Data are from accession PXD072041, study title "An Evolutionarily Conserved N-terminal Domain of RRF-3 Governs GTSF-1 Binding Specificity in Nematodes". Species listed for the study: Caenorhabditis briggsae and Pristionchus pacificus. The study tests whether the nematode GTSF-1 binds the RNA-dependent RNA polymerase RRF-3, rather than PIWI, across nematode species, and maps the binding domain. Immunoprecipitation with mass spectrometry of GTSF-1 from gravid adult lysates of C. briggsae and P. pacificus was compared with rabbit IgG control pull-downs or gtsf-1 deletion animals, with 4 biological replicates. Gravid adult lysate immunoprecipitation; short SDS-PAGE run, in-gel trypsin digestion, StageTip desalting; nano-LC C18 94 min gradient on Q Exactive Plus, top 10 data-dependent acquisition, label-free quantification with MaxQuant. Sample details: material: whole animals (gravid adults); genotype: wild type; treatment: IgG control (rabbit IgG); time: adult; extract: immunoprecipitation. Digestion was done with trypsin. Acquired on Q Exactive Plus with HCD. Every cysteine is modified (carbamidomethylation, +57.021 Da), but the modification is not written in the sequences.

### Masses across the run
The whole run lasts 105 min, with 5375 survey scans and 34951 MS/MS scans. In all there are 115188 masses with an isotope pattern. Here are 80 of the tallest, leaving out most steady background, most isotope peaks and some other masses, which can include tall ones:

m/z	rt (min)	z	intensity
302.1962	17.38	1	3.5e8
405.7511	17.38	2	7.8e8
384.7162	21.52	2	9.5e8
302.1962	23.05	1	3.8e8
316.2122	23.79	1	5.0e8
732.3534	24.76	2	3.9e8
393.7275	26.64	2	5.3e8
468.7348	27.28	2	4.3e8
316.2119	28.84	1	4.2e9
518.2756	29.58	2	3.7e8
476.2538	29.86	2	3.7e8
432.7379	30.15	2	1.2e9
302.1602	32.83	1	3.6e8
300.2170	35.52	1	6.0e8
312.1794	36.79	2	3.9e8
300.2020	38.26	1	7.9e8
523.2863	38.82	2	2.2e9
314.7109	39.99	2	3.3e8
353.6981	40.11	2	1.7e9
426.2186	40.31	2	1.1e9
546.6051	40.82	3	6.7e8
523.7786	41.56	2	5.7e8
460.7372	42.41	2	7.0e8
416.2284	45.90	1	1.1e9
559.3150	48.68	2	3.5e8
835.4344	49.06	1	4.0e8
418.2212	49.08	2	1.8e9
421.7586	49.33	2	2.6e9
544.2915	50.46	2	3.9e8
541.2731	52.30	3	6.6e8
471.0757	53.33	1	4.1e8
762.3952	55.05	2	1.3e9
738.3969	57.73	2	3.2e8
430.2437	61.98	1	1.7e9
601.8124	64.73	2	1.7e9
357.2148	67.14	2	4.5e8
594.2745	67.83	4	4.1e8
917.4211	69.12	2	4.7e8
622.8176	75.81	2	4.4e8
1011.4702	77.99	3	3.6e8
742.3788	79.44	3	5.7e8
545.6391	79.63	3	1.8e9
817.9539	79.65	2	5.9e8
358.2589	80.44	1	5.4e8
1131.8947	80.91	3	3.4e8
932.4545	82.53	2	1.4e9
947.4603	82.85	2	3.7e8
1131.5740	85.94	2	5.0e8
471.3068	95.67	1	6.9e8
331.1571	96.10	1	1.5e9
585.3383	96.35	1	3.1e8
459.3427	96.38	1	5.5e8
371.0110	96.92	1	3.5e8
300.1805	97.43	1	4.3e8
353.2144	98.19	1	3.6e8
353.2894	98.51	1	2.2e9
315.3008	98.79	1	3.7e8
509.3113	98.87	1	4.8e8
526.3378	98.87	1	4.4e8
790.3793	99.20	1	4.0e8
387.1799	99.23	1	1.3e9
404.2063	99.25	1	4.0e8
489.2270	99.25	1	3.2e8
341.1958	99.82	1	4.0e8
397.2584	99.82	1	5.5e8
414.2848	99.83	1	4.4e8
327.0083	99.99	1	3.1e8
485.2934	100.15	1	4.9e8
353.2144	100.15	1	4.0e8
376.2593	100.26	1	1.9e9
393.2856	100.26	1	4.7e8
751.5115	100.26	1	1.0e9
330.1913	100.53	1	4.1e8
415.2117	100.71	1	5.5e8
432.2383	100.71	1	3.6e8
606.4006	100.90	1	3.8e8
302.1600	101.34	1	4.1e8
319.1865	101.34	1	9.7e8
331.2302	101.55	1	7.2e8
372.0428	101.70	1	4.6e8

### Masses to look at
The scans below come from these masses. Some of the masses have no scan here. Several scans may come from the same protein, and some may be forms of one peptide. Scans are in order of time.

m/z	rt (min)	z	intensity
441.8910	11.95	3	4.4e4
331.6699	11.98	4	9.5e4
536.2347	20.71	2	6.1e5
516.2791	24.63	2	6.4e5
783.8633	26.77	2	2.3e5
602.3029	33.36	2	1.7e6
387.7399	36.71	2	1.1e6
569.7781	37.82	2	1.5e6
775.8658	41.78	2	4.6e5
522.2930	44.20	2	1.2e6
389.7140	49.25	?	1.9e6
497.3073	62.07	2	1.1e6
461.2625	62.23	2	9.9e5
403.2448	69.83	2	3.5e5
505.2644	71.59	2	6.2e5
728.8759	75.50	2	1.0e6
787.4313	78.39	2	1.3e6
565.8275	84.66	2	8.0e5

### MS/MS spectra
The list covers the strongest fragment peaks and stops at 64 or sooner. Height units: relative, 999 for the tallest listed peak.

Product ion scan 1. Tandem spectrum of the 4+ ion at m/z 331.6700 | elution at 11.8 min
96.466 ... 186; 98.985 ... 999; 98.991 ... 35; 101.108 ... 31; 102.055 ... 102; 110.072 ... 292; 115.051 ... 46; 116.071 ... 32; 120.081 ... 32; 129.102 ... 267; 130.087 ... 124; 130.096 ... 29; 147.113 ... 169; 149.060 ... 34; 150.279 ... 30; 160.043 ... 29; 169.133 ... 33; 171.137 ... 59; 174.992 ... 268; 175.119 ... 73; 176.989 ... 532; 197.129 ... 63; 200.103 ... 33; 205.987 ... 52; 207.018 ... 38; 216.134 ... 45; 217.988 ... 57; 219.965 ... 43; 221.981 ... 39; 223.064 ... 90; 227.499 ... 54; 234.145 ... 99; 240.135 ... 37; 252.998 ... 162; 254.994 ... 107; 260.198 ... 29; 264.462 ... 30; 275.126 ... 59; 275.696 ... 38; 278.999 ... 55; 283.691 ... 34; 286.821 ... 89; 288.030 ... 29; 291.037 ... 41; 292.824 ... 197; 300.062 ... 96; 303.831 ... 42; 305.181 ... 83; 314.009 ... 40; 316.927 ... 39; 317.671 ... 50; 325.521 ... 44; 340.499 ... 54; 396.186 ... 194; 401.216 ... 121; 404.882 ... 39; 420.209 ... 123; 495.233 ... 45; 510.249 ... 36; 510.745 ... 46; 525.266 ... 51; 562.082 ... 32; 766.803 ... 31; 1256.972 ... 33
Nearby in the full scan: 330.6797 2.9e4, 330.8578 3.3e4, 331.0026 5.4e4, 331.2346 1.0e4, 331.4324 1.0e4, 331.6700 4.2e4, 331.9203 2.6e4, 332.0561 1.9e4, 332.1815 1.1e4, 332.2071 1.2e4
Explained peaks:
101.108 immonium K
102.055 immonium E
110.072 immonium H
129.102 y1-H2O
130.087 y1-NH3
147.113 y1
216.134 y2-H2O
234.145 y2
264.462 b6³⁺
275.126 b2
305.181 y3
340.499 b8³⁺
396.186 b6²⁺
420.209 y4
510.249 b8²⁺
525.266 b4
Assignment: HHLHHEIDASK (very high)
From: Adenylate kinase (WBGene00106954, A0A2A6D033, Pristionchus pacificus)

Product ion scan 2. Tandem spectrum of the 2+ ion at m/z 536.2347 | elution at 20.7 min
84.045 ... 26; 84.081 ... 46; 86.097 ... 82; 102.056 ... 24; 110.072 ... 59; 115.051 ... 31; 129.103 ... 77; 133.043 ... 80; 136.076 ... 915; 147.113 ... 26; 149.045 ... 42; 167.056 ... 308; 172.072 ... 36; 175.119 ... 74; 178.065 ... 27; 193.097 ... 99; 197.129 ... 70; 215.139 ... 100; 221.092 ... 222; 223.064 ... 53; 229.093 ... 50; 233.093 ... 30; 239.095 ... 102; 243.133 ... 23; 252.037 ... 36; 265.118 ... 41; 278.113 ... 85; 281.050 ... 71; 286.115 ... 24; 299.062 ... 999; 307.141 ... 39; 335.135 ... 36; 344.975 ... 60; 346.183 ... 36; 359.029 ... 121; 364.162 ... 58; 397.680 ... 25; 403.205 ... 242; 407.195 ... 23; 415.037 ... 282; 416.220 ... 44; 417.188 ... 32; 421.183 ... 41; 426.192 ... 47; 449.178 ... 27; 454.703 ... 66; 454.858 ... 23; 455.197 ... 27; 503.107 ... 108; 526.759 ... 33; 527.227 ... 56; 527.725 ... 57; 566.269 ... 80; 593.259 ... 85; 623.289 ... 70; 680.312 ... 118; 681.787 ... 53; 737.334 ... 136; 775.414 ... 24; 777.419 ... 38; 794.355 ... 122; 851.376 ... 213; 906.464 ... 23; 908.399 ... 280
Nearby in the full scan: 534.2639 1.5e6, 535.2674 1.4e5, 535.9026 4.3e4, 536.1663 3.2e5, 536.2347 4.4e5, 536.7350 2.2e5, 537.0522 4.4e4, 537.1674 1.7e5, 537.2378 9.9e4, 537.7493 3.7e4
Explained peaks:
115.051 internal GG
136.076 immonium Y
172.072 internal GGG
175.119 y1
193.097 a2
221.092 b2
229.093 internal GGGG
278.113 b3
307.141 a4
335.135 b4
346.183 y4
397.680 y10²⁺
403.205 y5
421.183 a6
426.192 y11²⁺
449.178 b6
454.703 y12²⁺
527.227 parent-H2O²⁺
527.725 parent-NH3²⁺
566.269 y6
623.289 y7
680.312 y8
737.334 y9
794.355 y10
851.376 y11
908.399 y12
Assignment: YGGGGGGYGGGGR (very high)
From: RNA helicase (WBGene00272891, A0A2A6C670, Pristionchus pacificus)

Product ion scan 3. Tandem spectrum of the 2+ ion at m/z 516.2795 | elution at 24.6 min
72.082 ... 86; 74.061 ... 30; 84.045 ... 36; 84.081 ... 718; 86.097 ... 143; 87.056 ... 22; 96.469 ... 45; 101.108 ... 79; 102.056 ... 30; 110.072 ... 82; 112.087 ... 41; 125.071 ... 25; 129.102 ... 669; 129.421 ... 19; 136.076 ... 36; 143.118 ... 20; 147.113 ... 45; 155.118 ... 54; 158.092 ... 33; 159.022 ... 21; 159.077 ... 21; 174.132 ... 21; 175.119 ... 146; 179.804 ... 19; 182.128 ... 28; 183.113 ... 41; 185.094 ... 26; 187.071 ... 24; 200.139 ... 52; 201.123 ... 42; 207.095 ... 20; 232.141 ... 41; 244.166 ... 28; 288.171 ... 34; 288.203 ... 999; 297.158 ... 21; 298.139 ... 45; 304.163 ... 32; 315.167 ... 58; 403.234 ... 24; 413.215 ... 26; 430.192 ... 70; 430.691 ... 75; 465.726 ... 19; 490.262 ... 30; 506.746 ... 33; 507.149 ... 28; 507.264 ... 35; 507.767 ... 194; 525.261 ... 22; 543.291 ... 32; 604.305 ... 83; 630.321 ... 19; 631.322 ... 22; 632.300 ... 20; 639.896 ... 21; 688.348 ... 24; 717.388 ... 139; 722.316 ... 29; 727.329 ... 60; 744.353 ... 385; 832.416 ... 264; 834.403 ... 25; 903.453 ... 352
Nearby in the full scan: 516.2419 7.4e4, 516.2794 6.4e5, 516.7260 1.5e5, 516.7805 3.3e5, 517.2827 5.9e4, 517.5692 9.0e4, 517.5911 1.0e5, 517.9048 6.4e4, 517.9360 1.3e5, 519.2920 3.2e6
Explained peaks:
84.081 immonium K-NH3
86.097 immonium L/I
87.056 immonium N
101.108 a1
112.087 immonium R-NH3
158.092 y1-NH3
159.077 internal AD-CO
175.119 y1
182.128 b2-H2O
183.113 b2-NH3
187.071 internal AD
200.139 b2
288.203 y2
297.158 b3-H2O
298.139 b3-NH3
315.167 b3
403.234 y3
430.192 internal DLNS
490.262 y4
507.767 parent-NH3²⁺
525.261 b5-NH3
604.305 y5
717.388 y6
727.329 b7-NH3
744.353 b7
832.416 y7
903.453 y8
Assignment: KADLNSDIR (very high)
From: Adenylate kinase (WBGene00106954, A0A2A6D033, Pristionchus pacificus)

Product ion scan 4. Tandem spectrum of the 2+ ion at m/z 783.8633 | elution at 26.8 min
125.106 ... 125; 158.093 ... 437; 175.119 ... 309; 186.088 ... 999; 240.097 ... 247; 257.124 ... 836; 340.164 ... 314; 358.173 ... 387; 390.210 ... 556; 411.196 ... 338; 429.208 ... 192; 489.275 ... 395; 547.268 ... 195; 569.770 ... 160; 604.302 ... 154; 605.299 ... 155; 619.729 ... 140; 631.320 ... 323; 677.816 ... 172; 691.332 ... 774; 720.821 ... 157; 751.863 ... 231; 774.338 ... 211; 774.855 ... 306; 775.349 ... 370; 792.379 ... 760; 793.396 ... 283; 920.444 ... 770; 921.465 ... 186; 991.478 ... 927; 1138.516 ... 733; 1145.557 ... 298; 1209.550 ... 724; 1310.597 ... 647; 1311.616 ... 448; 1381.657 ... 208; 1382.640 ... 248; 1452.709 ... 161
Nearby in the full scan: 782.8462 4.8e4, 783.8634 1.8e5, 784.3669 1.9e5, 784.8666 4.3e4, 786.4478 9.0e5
Explained peaks:
158.093 a2
175.119 y1
186.088 b2
240.097 b3-NH3
257.124 b3
340.164 b4-H2O
358.173 b4
390.210 y3
411.196 b5-H2O
429.208 b5
489.275 y4
569.770 y10²⁺
604.302 y5
691.332 y6
751.863 parent-CH4SO²⁺
774.855 parent-H2O²⁺
775.349 b8
792.379 y7
920.444 y8
991.478 y9
1138.516 y10
1145.557 y11-CH4SO
1209.550 y11
1310.597 y12
1381.657 y13
Assignment: NAATAM(ox)AQTSDVSQR (very high)
From: Adenylate kinase (WBGene00106954, A0A2A6D033, Pristionchus pacificus)

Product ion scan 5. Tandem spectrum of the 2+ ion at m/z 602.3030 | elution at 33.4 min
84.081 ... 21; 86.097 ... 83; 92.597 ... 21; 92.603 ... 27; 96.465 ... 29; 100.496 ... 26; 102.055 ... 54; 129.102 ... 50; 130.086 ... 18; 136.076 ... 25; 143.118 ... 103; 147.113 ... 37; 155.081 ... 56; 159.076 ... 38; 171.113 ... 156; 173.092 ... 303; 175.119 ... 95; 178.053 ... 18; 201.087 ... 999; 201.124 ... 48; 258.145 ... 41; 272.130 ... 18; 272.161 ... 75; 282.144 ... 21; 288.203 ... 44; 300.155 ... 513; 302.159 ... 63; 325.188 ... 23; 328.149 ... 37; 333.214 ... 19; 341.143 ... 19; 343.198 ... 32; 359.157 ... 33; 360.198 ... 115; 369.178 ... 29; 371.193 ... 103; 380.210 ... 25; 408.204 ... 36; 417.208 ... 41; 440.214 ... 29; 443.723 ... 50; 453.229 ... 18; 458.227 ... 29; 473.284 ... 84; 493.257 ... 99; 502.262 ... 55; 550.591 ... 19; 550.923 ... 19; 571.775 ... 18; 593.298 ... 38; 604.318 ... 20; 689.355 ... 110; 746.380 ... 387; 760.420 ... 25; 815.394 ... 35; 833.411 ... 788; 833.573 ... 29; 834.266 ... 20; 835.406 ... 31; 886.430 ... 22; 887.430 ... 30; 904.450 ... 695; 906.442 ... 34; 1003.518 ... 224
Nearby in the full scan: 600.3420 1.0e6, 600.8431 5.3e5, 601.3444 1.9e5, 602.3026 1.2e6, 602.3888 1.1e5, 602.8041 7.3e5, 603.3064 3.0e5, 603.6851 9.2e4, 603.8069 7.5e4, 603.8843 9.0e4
Explained peaks:
86.097 immonium L/I
102.055 immonium E
143.118 internal VA-CO
159.076 internal AS
171.113 internal VA
173.092 a2
175.119 y1
201.087 b2
258.145 internal VAS
272.161 a3
282.144 b3-H2O
300.155 b3
343.198 a4
360.198 y3
371.193 b4
408.204 y8-H2O²⁺
417.208 y8²⁺
440.214 b5-H2O
443.723 y9-H2O²⁺
458.227 b5
473.284 y4
493.257 y10-H2O²⁺
502.262 y10²⁺
593.298 parent-H2O²⁺
689.355 y6
746.380 y7
815.394 y8-H2O
833.411 y8
886.430 y9-H2O
887.430 y9-NH3
904.450 y9
1003.518 y10
Assignment: AEVASGSELGQR (very high)
From: Adenylate kinase (WBGene00106954, A0A2A6D033, Pristionchus pacificus)

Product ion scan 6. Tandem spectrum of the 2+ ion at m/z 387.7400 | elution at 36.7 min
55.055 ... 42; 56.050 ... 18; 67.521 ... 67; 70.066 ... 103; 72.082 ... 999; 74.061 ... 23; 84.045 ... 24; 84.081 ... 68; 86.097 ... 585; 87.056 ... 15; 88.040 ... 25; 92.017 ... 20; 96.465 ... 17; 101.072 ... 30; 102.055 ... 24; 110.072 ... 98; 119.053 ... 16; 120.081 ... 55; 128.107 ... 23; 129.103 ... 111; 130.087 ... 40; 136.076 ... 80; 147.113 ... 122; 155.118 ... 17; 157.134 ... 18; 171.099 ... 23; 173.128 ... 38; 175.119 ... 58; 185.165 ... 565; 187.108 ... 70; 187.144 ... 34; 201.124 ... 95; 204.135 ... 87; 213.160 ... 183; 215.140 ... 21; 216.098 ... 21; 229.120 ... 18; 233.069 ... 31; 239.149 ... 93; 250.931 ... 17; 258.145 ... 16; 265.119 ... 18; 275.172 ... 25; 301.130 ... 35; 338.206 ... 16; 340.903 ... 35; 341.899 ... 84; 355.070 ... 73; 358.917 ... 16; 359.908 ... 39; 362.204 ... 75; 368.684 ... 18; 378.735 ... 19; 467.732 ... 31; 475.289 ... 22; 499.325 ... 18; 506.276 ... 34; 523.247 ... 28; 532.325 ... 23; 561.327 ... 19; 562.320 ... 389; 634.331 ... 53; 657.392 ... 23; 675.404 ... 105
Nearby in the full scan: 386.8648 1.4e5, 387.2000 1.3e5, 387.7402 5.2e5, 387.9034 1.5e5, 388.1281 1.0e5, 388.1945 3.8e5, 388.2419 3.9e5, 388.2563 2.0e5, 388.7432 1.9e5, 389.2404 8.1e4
Explained peaks:
72.082 immonium V
84.045 immonium Q-NH3
84.081 immonium K-NH3
86.097 immonium L/I
101.072 immonium Q
129.103 y1-H2O
130.087 y1-NH3
147.113 y1
173.128 internal LS-CO
185.165 a2
201.124 internal LS
213.160 b2
216.098 internal SQ
258.145 y2-NH3
275.172 y2
338.206 y6²⁺
362.204 y3
378.735 parent-H2O²⁺
475.289 y4
562.320 y5
657.392 y6-H2O
675.404 y6
Assignment: VLSLSQK (high)
From: Adenylate kinase (WBGene00106954, A0A2A6D033, Pristionchus pacificus)

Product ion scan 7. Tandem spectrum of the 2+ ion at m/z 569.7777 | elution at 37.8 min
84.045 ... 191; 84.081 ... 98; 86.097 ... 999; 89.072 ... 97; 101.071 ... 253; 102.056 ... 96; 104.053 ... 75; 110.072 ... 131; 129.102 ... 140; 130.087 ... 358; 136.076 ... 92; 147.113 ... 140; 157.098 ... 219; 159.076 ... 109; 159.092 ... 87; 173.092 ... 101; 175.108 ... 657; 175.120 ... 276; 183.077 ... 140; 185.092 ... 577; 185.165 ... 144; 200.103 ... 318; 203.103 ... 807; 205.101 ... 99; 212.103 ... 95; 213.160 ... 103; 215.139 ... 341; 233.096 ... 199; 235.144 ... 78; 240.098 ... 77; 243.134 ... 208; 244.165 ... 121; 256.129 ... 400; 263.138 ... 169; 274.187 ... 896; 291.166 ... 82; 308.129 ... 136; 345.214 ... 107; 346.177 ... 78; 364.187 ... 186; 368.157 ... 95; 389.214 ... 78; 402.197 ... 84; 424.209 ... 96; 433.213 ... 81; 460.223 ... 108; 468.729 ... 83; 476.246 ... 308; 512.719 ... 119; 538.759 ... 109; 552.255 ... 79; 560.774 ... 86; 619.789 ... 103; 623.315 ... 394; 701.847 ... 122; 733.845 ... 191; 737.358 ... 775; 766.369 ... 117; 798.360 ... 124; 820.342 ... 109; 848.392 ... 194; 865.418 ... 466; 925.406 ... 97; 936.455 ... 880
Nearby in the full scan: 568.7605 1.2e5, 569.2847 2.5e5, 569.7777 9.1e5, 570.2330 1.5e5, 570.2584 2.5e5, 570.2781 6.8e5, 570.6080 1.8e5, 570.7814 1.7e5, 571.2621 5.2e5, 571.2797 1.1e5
Explained peaks:
84.045 immonium Q-NH3
101.071 immonium Q
173.092 internal TA
175.108 a2
175.120 y1
185.092 b2-H2O
200.103 internal AQ
203.103 b2
256.129 b3-H2O
274.187 y2
389.214 y3
402.197 b4
424.209 y7-H2O²⁺
433.213 y7²⁺
468.729 y8²⁺
476.246 y4
560.774 parent-H2O²⁺
623.315 y5
737.358 y6
848.392 y7-NH3
865.418 y7
936.455 y8
Assignment: TTAQNFSDVR (very high)
From: Adenylate kinase (WBGene00106954, A0A2A6D033, Pristionchus pacificus)

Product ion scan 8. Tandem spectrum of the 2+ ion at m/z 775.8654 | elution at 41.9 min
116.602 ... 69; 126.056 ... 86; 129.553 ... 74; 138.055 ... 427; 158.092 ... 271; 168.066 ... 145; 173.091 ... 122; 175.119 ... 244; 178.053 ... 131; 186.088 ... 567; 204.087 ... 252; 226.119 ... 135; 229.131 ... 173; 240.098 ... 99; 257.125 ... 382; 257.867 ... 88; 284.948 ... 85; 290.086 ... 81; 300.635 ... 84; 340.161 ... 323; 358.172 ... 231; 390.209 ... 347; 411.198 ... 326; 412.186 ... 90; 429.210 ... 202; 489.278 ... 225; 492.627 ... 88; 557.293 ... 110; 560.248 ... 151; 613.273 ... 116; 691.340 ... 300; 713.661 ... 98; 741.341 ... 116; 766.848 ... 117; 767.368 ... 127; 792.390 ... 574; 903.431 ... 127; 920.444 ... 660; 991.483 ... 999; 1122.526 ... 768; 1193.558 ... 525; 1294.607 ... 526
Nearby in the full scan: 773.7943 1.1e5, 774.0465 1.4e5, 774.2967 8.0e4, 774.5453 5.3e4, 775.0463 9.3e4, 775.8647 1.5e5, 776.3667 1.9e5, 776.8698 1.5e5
Compared with scan 4, the neutral mass is about 16.00 Da lighter. Shared peaks include scan 4's b5, y1, y3, y4, y6, y7, y8 and y9. Shifted by that mass: scan 4's y10 to 1122.526, y11 to 1193.558, y12 to 1294.607.
Explained peaks:
158.092 a2
173.091 internal AT
175.119 y1
186.088 b2
229.131 a3
240.098 b3-NH3
257.125 b3
340.161 b4-H2O
358.172 b4
390.209 y3
411.198 b5-H2O
412.186 b5-NH3
429.210 b5
489.278 y4
560.248 b6
613.273 b7-H2O
691.340 y6
741.341 b8-H2O
792.390 y7
920.444 y8
991.483 y9
1122.526 y10
1193.558 y11
1294.607 y12
Assignment: NAATAMAQTSDVSQR (very high)
From: Adenylate kinase (WBGene00106954, A0A2A6D033, Pristionchus pacificus)

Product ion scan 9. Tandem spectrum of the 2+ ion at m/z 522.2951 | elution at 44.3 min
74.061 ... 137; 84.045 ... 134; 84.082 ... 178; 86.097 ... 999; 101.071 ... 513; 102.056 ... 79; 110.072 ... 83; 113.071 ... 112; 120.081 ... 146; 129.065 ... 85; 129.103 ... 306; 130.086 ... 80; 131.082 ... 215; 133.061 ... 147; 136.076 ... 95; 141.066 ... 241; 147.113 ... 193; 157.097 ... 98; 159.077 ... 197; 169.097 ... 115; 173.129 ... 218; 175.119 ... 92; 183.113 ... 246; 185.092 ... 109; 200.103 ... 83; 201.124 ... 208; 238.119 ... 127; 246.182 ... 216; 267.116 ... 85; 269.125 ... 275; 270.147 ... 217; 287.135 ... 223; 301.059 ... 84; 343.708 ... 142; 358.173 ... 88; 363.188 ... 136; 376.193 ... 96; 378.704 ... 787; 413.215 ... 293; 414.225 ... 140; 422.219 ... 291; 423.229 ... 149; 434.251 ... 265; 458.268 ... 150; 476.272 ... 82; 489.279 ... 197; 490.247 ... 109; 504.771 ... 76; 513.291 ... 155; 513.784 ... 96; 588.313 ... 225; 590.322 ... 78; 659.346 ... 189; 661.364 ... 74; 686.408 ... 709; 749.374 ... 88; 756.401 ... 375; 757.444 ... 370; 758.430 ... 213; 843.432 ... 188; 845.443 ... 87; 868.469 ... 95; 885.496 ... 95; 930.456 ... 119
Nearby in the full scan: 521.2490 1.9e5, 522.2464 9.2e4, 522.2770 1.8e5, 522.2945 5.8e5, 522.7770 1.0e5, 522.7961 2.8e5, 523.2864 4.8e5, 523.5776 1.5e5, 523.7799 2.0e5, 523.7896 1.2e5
Explained peaks:
74.061 immonium T
84.045 immonium E-H2O
84.082 immonium K-NH3
86.097 immonium L/I
101.071 immonium Q
102.056 immonium E
129.103 y1-H2O
130.086 y1-NH3
131.082 a2
141.066 b2-H2O
147.113 y1
159.077 b2
269.125 b3-H2O
287.135 b3
343.708 y6²⁺
358.173 b4
363.188 y3
434.251 y8-H2O²⁺
476.272 y4
686.408 y6
757.444 y7
Assignment: GTQAPLLSEK (moderate)
From: Adenylate kinase (WBGene00106954, A0A2A6D033, Pristionchus pacificus), if the peptide is right

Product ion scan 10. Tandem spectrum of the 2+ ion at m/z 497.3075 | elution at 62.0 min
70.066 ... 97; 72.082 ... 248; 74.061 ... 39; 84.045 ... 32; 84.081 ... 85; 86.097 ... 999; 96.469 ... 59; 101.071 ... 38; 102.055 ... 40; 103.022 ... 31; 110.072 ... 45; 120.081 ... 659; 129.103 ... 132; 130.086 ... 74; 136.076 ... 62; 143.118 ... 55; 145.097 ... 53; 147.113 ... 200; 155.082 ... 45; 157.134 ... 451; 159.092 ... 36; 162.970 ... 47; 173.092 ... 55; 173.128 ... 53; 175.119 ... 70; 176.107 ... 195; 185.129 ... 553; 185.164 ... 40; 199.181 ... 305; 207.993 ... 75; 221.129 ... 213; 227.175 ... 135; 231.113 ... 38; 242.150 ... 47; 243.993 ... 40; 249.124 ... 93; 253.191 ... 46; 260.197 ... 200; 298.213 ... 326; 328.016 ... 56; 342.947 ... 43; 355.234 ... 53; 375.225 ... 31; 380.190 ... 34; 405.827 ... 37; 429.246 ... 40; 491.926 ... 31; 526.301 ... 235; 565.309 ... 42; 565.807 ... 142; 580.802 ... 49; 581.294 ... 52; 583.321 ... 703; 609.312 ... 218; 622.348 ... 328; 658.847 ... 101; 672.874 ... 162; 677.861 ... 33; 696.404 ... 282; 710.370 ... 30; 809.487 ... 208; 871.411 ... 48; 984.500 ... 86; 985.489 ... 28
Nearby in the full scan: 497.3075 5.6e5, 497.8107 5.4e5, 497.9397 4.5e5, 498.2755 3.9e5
Explained peaks:
70.066 immonium P
84.081 immonium K-NH3
86.097 immonium L/I
129.103 y1-H2O
130.086 y1-NH3
147.113 y1
155.082 internal GP
157.134 a2
185.129 b2
199.181 internal IL-CO
227.175 internal IL
298.213 b3
380.190 internal PPGAG
429.246 y5
526.301 y6
583.321 y7
696.404 y8
809.487 y9
Assignment: AILIGPPGAGK (very high)
From: Adenylate kinase (WBGene00106954, A0A2A6D033, Pristionchus pacificus)

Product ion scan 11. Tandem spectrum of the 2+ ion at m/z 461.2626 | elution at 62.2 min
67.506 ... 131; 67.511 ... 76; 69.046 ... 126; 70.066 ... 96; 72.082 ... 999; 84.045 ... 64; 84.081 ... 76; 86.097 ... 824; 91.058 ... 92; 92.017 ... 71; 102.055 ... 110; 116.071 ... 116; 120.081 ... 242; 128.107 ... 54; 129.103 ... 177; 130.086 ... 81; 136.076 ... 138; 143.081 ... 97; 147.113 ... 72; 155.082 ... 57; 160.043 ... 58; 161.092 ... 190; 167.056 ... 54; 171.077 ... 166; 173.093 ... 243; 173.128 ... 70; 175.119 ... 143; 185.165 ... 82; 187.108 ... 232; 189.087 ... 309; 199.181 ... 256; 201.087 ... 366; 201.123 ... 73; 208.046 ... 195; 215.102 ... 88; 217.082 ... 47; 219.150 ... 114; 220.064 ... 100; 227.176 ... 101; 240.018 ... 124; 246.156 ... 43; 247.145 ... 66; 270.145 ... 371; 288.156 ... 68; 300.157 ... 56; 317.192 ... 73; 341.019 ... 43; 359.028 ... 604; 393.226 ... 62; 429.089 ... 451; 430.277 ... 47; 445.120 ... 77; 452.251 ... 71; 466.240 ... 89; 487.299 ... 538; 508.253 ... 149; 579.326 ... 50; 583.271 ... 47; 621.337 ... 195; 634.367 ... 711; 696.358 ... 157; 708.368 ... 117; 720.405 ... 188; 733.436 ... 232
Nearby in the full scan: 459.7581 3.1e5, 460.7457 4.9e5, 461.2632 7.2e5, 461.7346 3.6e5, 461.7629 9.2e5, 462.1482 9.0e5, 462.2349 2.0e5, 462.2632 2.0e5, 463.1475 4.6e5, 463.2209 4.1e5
Explained peaks:
72.082 immonium V
86.097 immonium L/I
120.081 immonium F
143.081 internal AA
161.092 a2
171.077 b2-H2O
173.128 internal TV-CO
175.119 y1
189.087 b2
201.123 internal TV
219.150 internal VF-CO
246.156 y2
247.145 internal VF
270.145 b3-H2O
288.156 b3
317.192 y3
430.277 y4
452.251 parent-H2O²⁺
487.299 y5
634.367 y6
733.436 y7
Assignment: STVFGIAAR (very high)
From: Adenylate kinase (WBGene00106954, A0A2A6D033, Pristionchus pacificus)

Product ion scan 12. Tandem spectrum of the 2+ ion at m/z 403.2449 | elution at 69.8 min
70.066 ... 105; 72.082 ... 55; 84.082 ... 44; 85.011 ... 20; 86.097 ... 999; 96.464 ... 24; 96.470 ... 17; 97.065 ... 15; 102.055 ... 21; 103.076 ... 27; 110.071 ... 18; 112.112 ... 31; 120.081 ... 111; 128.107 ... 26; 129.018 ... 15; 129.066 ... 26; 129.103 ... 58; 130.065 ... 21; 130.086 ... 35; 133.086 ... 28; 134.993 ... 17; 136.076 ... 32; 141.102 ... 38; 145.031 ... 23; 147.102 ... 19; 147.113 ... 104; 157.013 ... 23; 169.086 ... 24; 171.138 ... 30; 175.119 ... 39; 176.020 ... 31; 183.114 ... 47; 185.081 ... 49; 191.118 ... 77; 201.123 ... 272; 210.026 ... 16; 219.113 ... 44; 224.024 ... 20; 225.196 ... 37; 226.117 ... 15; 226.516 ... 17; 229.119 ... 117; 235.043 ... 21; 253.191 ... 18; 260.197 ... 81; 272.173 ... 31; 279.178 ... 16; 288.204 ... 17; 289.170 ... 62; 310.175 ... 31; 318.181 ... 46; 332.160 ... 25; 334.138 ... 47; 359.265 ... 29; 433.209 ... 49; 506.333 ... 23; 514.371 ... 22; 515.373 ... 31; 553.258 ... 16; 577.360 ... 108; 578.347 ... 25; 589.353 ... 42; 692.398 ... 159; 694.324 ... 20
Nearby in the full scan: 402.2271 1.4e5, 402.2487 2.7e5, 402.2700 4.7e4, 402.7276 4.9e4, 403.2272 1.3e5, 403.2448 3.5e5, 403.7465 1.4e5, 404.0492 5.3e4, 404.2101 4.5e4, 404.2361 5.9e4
Explained peaks:
72.082 immonium V
84.082 immonium K-NH3
86.097 immonium L/I
120.081 immonium F
129.103 y1-H2O
130.086 y1-NH3
147.113 y1
191.118 internal AF-CO
201.123 a2
219.113 internal AF
229.119 b2
260.197 y2
318.181 internal AFV
334.138 internal DAF
359.265 y3
433.209 internal DAFV
506.333 y4
692.398 y6
Assignment: LDAFVIK (very high)
From: Adenylate kinase (WBGene00106954, A0A2A6D033, Pristionchus pacificus)

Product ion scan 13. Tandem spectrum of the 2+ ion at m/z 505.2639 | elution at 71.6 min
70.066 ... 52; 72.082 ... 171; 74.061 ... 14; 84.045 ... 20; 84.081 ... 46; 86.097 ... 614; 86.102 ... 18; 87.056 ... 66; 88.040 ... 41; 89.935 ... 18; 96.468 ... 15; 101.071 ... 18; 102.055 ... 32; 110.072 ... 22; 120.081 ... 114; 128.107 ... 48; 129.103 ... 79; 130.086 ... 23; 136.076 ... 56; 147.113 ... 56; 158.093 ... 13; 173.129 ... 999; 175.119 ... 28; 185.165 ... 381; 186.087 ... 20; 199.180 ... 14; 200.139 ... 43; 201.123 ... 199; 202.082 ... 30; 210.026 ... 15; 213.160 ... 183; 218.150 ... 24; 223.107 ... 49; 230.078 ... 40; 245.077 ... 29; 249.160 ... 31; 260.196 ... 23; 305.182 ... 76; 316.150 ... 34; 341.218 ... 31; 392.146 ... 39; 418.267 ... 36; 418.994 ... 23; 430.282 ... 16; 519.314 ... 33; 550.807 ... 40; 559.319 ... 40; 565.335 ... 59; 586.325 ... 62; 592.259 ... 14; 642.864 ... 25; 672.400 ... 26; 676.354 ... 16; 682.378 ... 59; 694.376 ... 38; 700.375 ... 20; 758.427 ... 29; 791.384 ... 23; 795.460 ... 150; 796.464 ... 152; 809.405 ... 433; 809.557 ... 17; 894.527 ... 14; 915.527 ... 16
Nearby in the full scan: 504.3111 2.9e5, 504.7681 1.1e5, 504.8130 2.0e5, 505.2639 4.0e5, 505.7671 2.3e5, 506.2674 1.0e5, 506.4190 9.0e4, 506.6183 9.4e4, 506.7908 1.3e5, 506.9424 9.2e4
Explained peaks:
84.045 immonium E-H2O
84.081 immonium K-NH3
86.097 immonium L/I
88.040 immonium D
102.055 immonium E
120.081 immonium F
129.103 y1-H2O
130.086 y1-NH3
147.113 y1
173.129 a2
200.139 y2-H2O
201.123 b2
218.150 y2
245.077 internal DE
305.182 y3
316.150 b3
392.146 internal DEF
418.267 y4
565.335 y5
592.259 b5
694.376 y6
809.405 y7
Assignment: SIDEFLSAK (very high)
From: Adenylate kinase (WBGene00106954, A0A2A6D033, Pristionchus pacificus)
Likely interfering peptide: LVLYTSALK, 2+, precursor 504.31. Ions: b2 213.160, y2 260.196, y5 519.314, y6 682.378, y7 795.460, y8 894.527

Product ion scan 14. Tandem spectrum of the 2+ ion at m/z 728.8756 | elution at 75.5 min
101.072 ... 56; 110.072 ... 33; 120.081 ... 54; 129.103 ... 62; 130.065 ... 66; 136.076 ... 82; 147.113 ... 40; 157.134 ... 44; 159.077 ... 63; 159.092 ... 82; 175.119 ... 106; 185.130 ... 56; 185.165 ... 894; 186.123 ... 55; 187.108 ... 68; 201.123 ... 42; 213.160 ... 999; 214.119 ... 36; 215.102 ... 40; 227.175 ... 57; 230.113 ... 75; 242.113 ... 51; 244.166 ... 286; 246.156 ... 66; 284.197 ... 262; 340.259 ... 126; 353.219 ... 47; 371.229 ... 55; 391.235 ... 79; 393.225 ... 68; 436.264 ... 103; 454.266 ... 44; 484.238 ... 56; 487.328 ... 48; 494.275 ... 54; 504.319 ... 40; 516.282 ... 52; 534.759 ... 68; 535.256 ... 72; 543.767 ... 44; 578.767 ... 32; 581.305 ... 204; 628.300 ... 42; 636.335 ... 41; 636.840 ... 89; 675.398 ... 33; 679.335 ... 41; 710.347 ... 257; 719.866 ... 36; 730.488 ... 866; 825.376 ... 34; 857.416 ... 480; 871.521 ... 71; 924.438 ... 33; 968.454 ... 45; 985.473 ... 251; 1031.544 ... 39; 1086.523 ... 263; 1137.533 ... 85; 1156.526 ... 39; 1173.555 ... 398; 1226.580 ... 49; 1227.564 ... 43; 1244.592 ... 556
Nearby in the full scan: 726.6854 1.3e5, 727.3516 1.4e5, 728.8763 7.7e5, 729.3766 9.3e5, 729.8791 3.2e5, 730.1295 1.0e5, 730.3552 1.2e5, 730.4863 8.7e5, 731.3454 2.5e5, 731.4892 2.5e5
Explained peaks:
101.072 immonium Q
120.081 immonium F
157.134 internal LA-CO
159.077 internal AS
175.119 y1
185.130 internal LA
185.165 a2
213.160 b2
230.113 internal TQ
246.156 y2
284.197 b3
353.219 b4-H2O
371.229 b4
393.225 y3
454.266 b5-H2O
484.238 y8-H2O²⁺
494.275 y4
534.759 y9-H2O²⁺
535.256 y9-NH3²⁺
543.767 y9²⁺
578.767 y10-NH3²⁺
581.305 y5
679.335 y12²⁺
710.347 y6
719.866 parent-H2O²⁺
857.416 y7
968.454 y8-NH3
985.473 y8
1086.523 y9
1156.526 y10-NH3
1173.555 y10
1226.580 y11-H2O
1227.564 y11-NH3
1244.592 y11
Assignment: VLASTQFESTFAR (very high)
From: Adenylate kinase (WBGene00106954, A0A2A6D033, Pristionchus pacificus)

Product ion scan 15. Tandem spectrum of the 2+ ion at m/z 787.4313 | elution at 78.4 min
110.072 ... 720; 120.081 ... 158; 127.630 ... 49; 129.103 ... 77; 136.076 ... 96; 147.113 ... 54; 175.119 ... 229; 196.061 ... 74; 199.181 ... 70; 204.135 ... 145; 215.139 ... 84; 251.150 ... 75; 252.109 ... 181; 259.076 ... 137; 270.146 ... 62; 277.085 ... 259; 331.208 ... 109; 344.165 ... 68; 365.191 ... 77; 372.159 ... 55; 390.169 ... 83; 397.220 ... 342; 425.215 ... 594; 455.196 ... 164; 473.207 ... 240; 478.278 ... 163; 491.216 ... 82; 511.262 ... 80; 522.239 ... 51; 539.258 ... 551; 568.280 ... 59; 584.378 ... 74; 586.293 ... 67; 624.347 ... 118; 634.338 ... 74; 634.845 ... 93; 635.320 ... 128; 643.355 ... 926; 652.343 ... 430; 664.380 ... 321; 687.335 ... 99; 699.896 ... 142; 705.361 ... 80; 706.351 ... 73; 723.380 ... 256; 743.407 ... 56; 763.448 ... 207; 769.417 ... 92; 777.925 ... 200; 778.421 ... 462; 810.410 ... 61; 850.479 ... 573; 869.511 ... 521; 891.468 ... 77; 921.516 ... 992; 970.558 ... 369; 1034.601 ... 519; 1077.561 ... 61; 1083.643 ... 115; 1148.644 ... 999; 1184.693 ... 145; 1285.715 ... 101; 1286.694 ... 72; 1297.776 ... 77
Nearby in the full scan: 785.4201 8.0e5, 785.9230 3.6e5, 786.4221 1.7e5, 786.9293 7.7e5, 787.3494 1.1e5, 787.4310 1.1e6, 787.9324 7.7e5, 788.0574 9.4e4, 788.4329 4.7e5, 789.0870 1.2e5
Explained peaks:
129.103 y1-H2O
147.113 y1
204.135 y2
259.076 b2-H2O
277.085 b2
372.159 b3-H2O
390.169 b3
473.207 b4-H2O
491.216 b4
584.378 y6
586.293 b5-H2O
687.335 b6-H2O
778.421 parent-H2O²⁺
869.511 y9
970.558 y10
1083.643 y11
1184.693 y12
1297.776 y13
Assignment: EM(ox)ITLTPTSPIAVGK (very high)
From: Adenylate kinase (WBGene00106954, A0A2A6D033, Pristionchus pacificus)
Likely interfering peptide: SSLHNLASVSVFGVR, 2+, precursor 786.93. Ions: y1 175.119, y3 331.208, b4 425.215, y4 478.278, b5 539.258, b6 652.343, y6 664.380, b7 723.380, y7 763.448, b8 810.410, y8 850.479, y9 921.516, y10 1034.601, y11 1148.644

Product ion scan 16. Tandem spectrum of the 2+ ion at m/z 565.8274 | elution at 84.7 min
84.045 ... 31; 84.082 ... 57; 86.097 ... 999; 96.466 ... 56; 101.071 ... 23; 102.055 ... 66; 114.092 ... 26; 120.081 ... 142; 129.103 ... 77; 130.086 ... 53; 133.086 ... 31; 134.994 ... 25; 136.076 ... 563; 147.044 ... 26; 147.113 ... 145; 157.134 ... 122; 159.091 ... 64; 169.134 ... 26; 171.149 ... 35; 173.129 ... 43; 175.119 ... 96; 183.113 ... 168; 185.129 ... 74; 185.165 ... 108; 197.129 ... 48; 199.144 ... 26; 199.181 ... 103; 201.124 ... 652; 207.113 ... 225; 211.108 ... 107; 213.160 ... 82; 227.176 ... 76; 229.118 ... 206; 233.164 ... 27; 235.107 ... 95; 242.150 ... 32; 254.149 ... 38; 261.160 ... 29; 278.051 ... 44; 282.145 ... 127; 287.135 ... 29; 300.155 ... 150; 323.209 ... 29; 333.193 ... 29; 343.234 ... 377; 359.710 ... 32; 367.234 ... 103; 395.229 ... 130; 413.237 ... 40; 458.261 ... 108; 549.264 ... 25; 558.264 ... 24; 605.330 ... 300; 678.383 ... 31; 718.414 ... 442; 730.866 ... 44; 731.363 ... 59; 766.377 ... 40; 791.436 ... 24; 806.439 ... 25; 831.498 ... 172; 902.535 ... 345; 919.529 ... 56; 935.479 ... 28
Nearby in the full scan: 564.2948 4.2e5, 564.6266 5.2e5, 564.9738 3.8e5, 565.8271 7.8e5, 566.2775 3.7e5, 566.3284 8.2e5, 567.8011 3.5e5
Explained peaks:
84.045 immonium E-H2O
84.082 immonium K-NH3
86.097 immonium L/I
102.055 a1
120.081 immonium F
129.103 y1-H2O
130.086 y1-NH3
147.113 y1
157.134 internal AL-CO
169.134 internal PV-CO
185.129 internal AL
197.129 internal PV
199.181 internal LL-CO
201.124 a2
211.108 b2-H2O
227.176 internal LL
229.118 b2
233.164 internal LF-CO
261.160 internal LF
282.145 b3-H2O
300.155 b3
343.234 y3
359.710 y6²⁺
395.229 b4-H2O
413.237 b4
458.261 y4
605.330 y5
718.414 y6
831.498 y7
902.535 y8
Assignment: EVALLFDPVK (very high)
From: Adenylate kinase (WBGene00106954, A0A2A6D033, Pristionchus pacificus)

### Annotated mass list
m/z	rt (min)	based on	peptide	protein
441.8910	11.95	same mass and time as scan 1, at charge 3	HHLHHEIDASK	Adenylate kinase (A0A2A6D033)
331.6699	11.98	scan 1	HHLHHEIDASK	Adenylate kinase (A0A2A6D033)
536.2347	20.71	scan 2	YGGGGGGYGGGGR	RNA helicase (A0A2A6C670)
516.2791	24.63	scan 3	KADLNSDIR	Adenylate kinase (A0A2A6D033)
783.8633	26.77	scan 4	NAATAM(ox)AQTSDVSQR	Adenylate kinase (A0A2A6D033)
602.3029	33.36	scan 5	AEVASGSELGQR	Adenylate kinase (A0A2A6D033)
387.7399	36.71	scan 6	VLSLSQK	Adenylate kinase (A0A2A6D033)
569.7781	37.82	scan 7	TTAQNFSDVR	Adenylate kinase (A0A2A6D033)
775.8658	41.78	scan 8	NAATAMAQTSDVSQR	Adenylate kinase (A0A2A6D033)
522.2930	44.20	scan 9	GTQAPLLSEK (uncertain)	Adenylate kinase (A0A2A6D033), if the peptide is right
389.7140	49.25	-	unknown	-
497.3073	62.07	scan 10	AILIGPPGAGK	Adenylate kinase (A0A2A6D033)
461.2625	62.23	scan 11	STVFGIAAR	Adenylate kinase (A0A2A6D033)
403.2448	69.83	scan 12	LDAFVIK	Adenylate kinase (A0A2A6D033)
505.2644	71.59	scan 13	SIDEFLSAK	Adenylate kinase (A0A2A6D033)
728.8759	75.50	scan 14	VLASTQFESTFAR	Adenylate kinase (A0A2A6D033)
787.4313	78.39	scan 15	EM(ox)ITLTPTSPIAVGK	Adenylate kinase (A0A2A6D033)
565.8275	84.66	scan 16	EVALLFDPVK	Adenylate kinase (A0A2A6D033)

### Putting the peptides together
- Scans 1, 3, 4, 5, 6, 7, 8, 10, 11, 12, 13, 14, 15 and 16: 13 peptides of Adenylate kinase (WBGene00106954, A0A2A6D033, Pristionchus pacificus). These scans cover residues 29-39, 63-74, 215-225, 340-349, 355-369, 401-413, 554-563, 745-751, 899-905, 957-974, 999-1013 and 1133-1141 of its 1143 residues. Scan 9 may belong here too.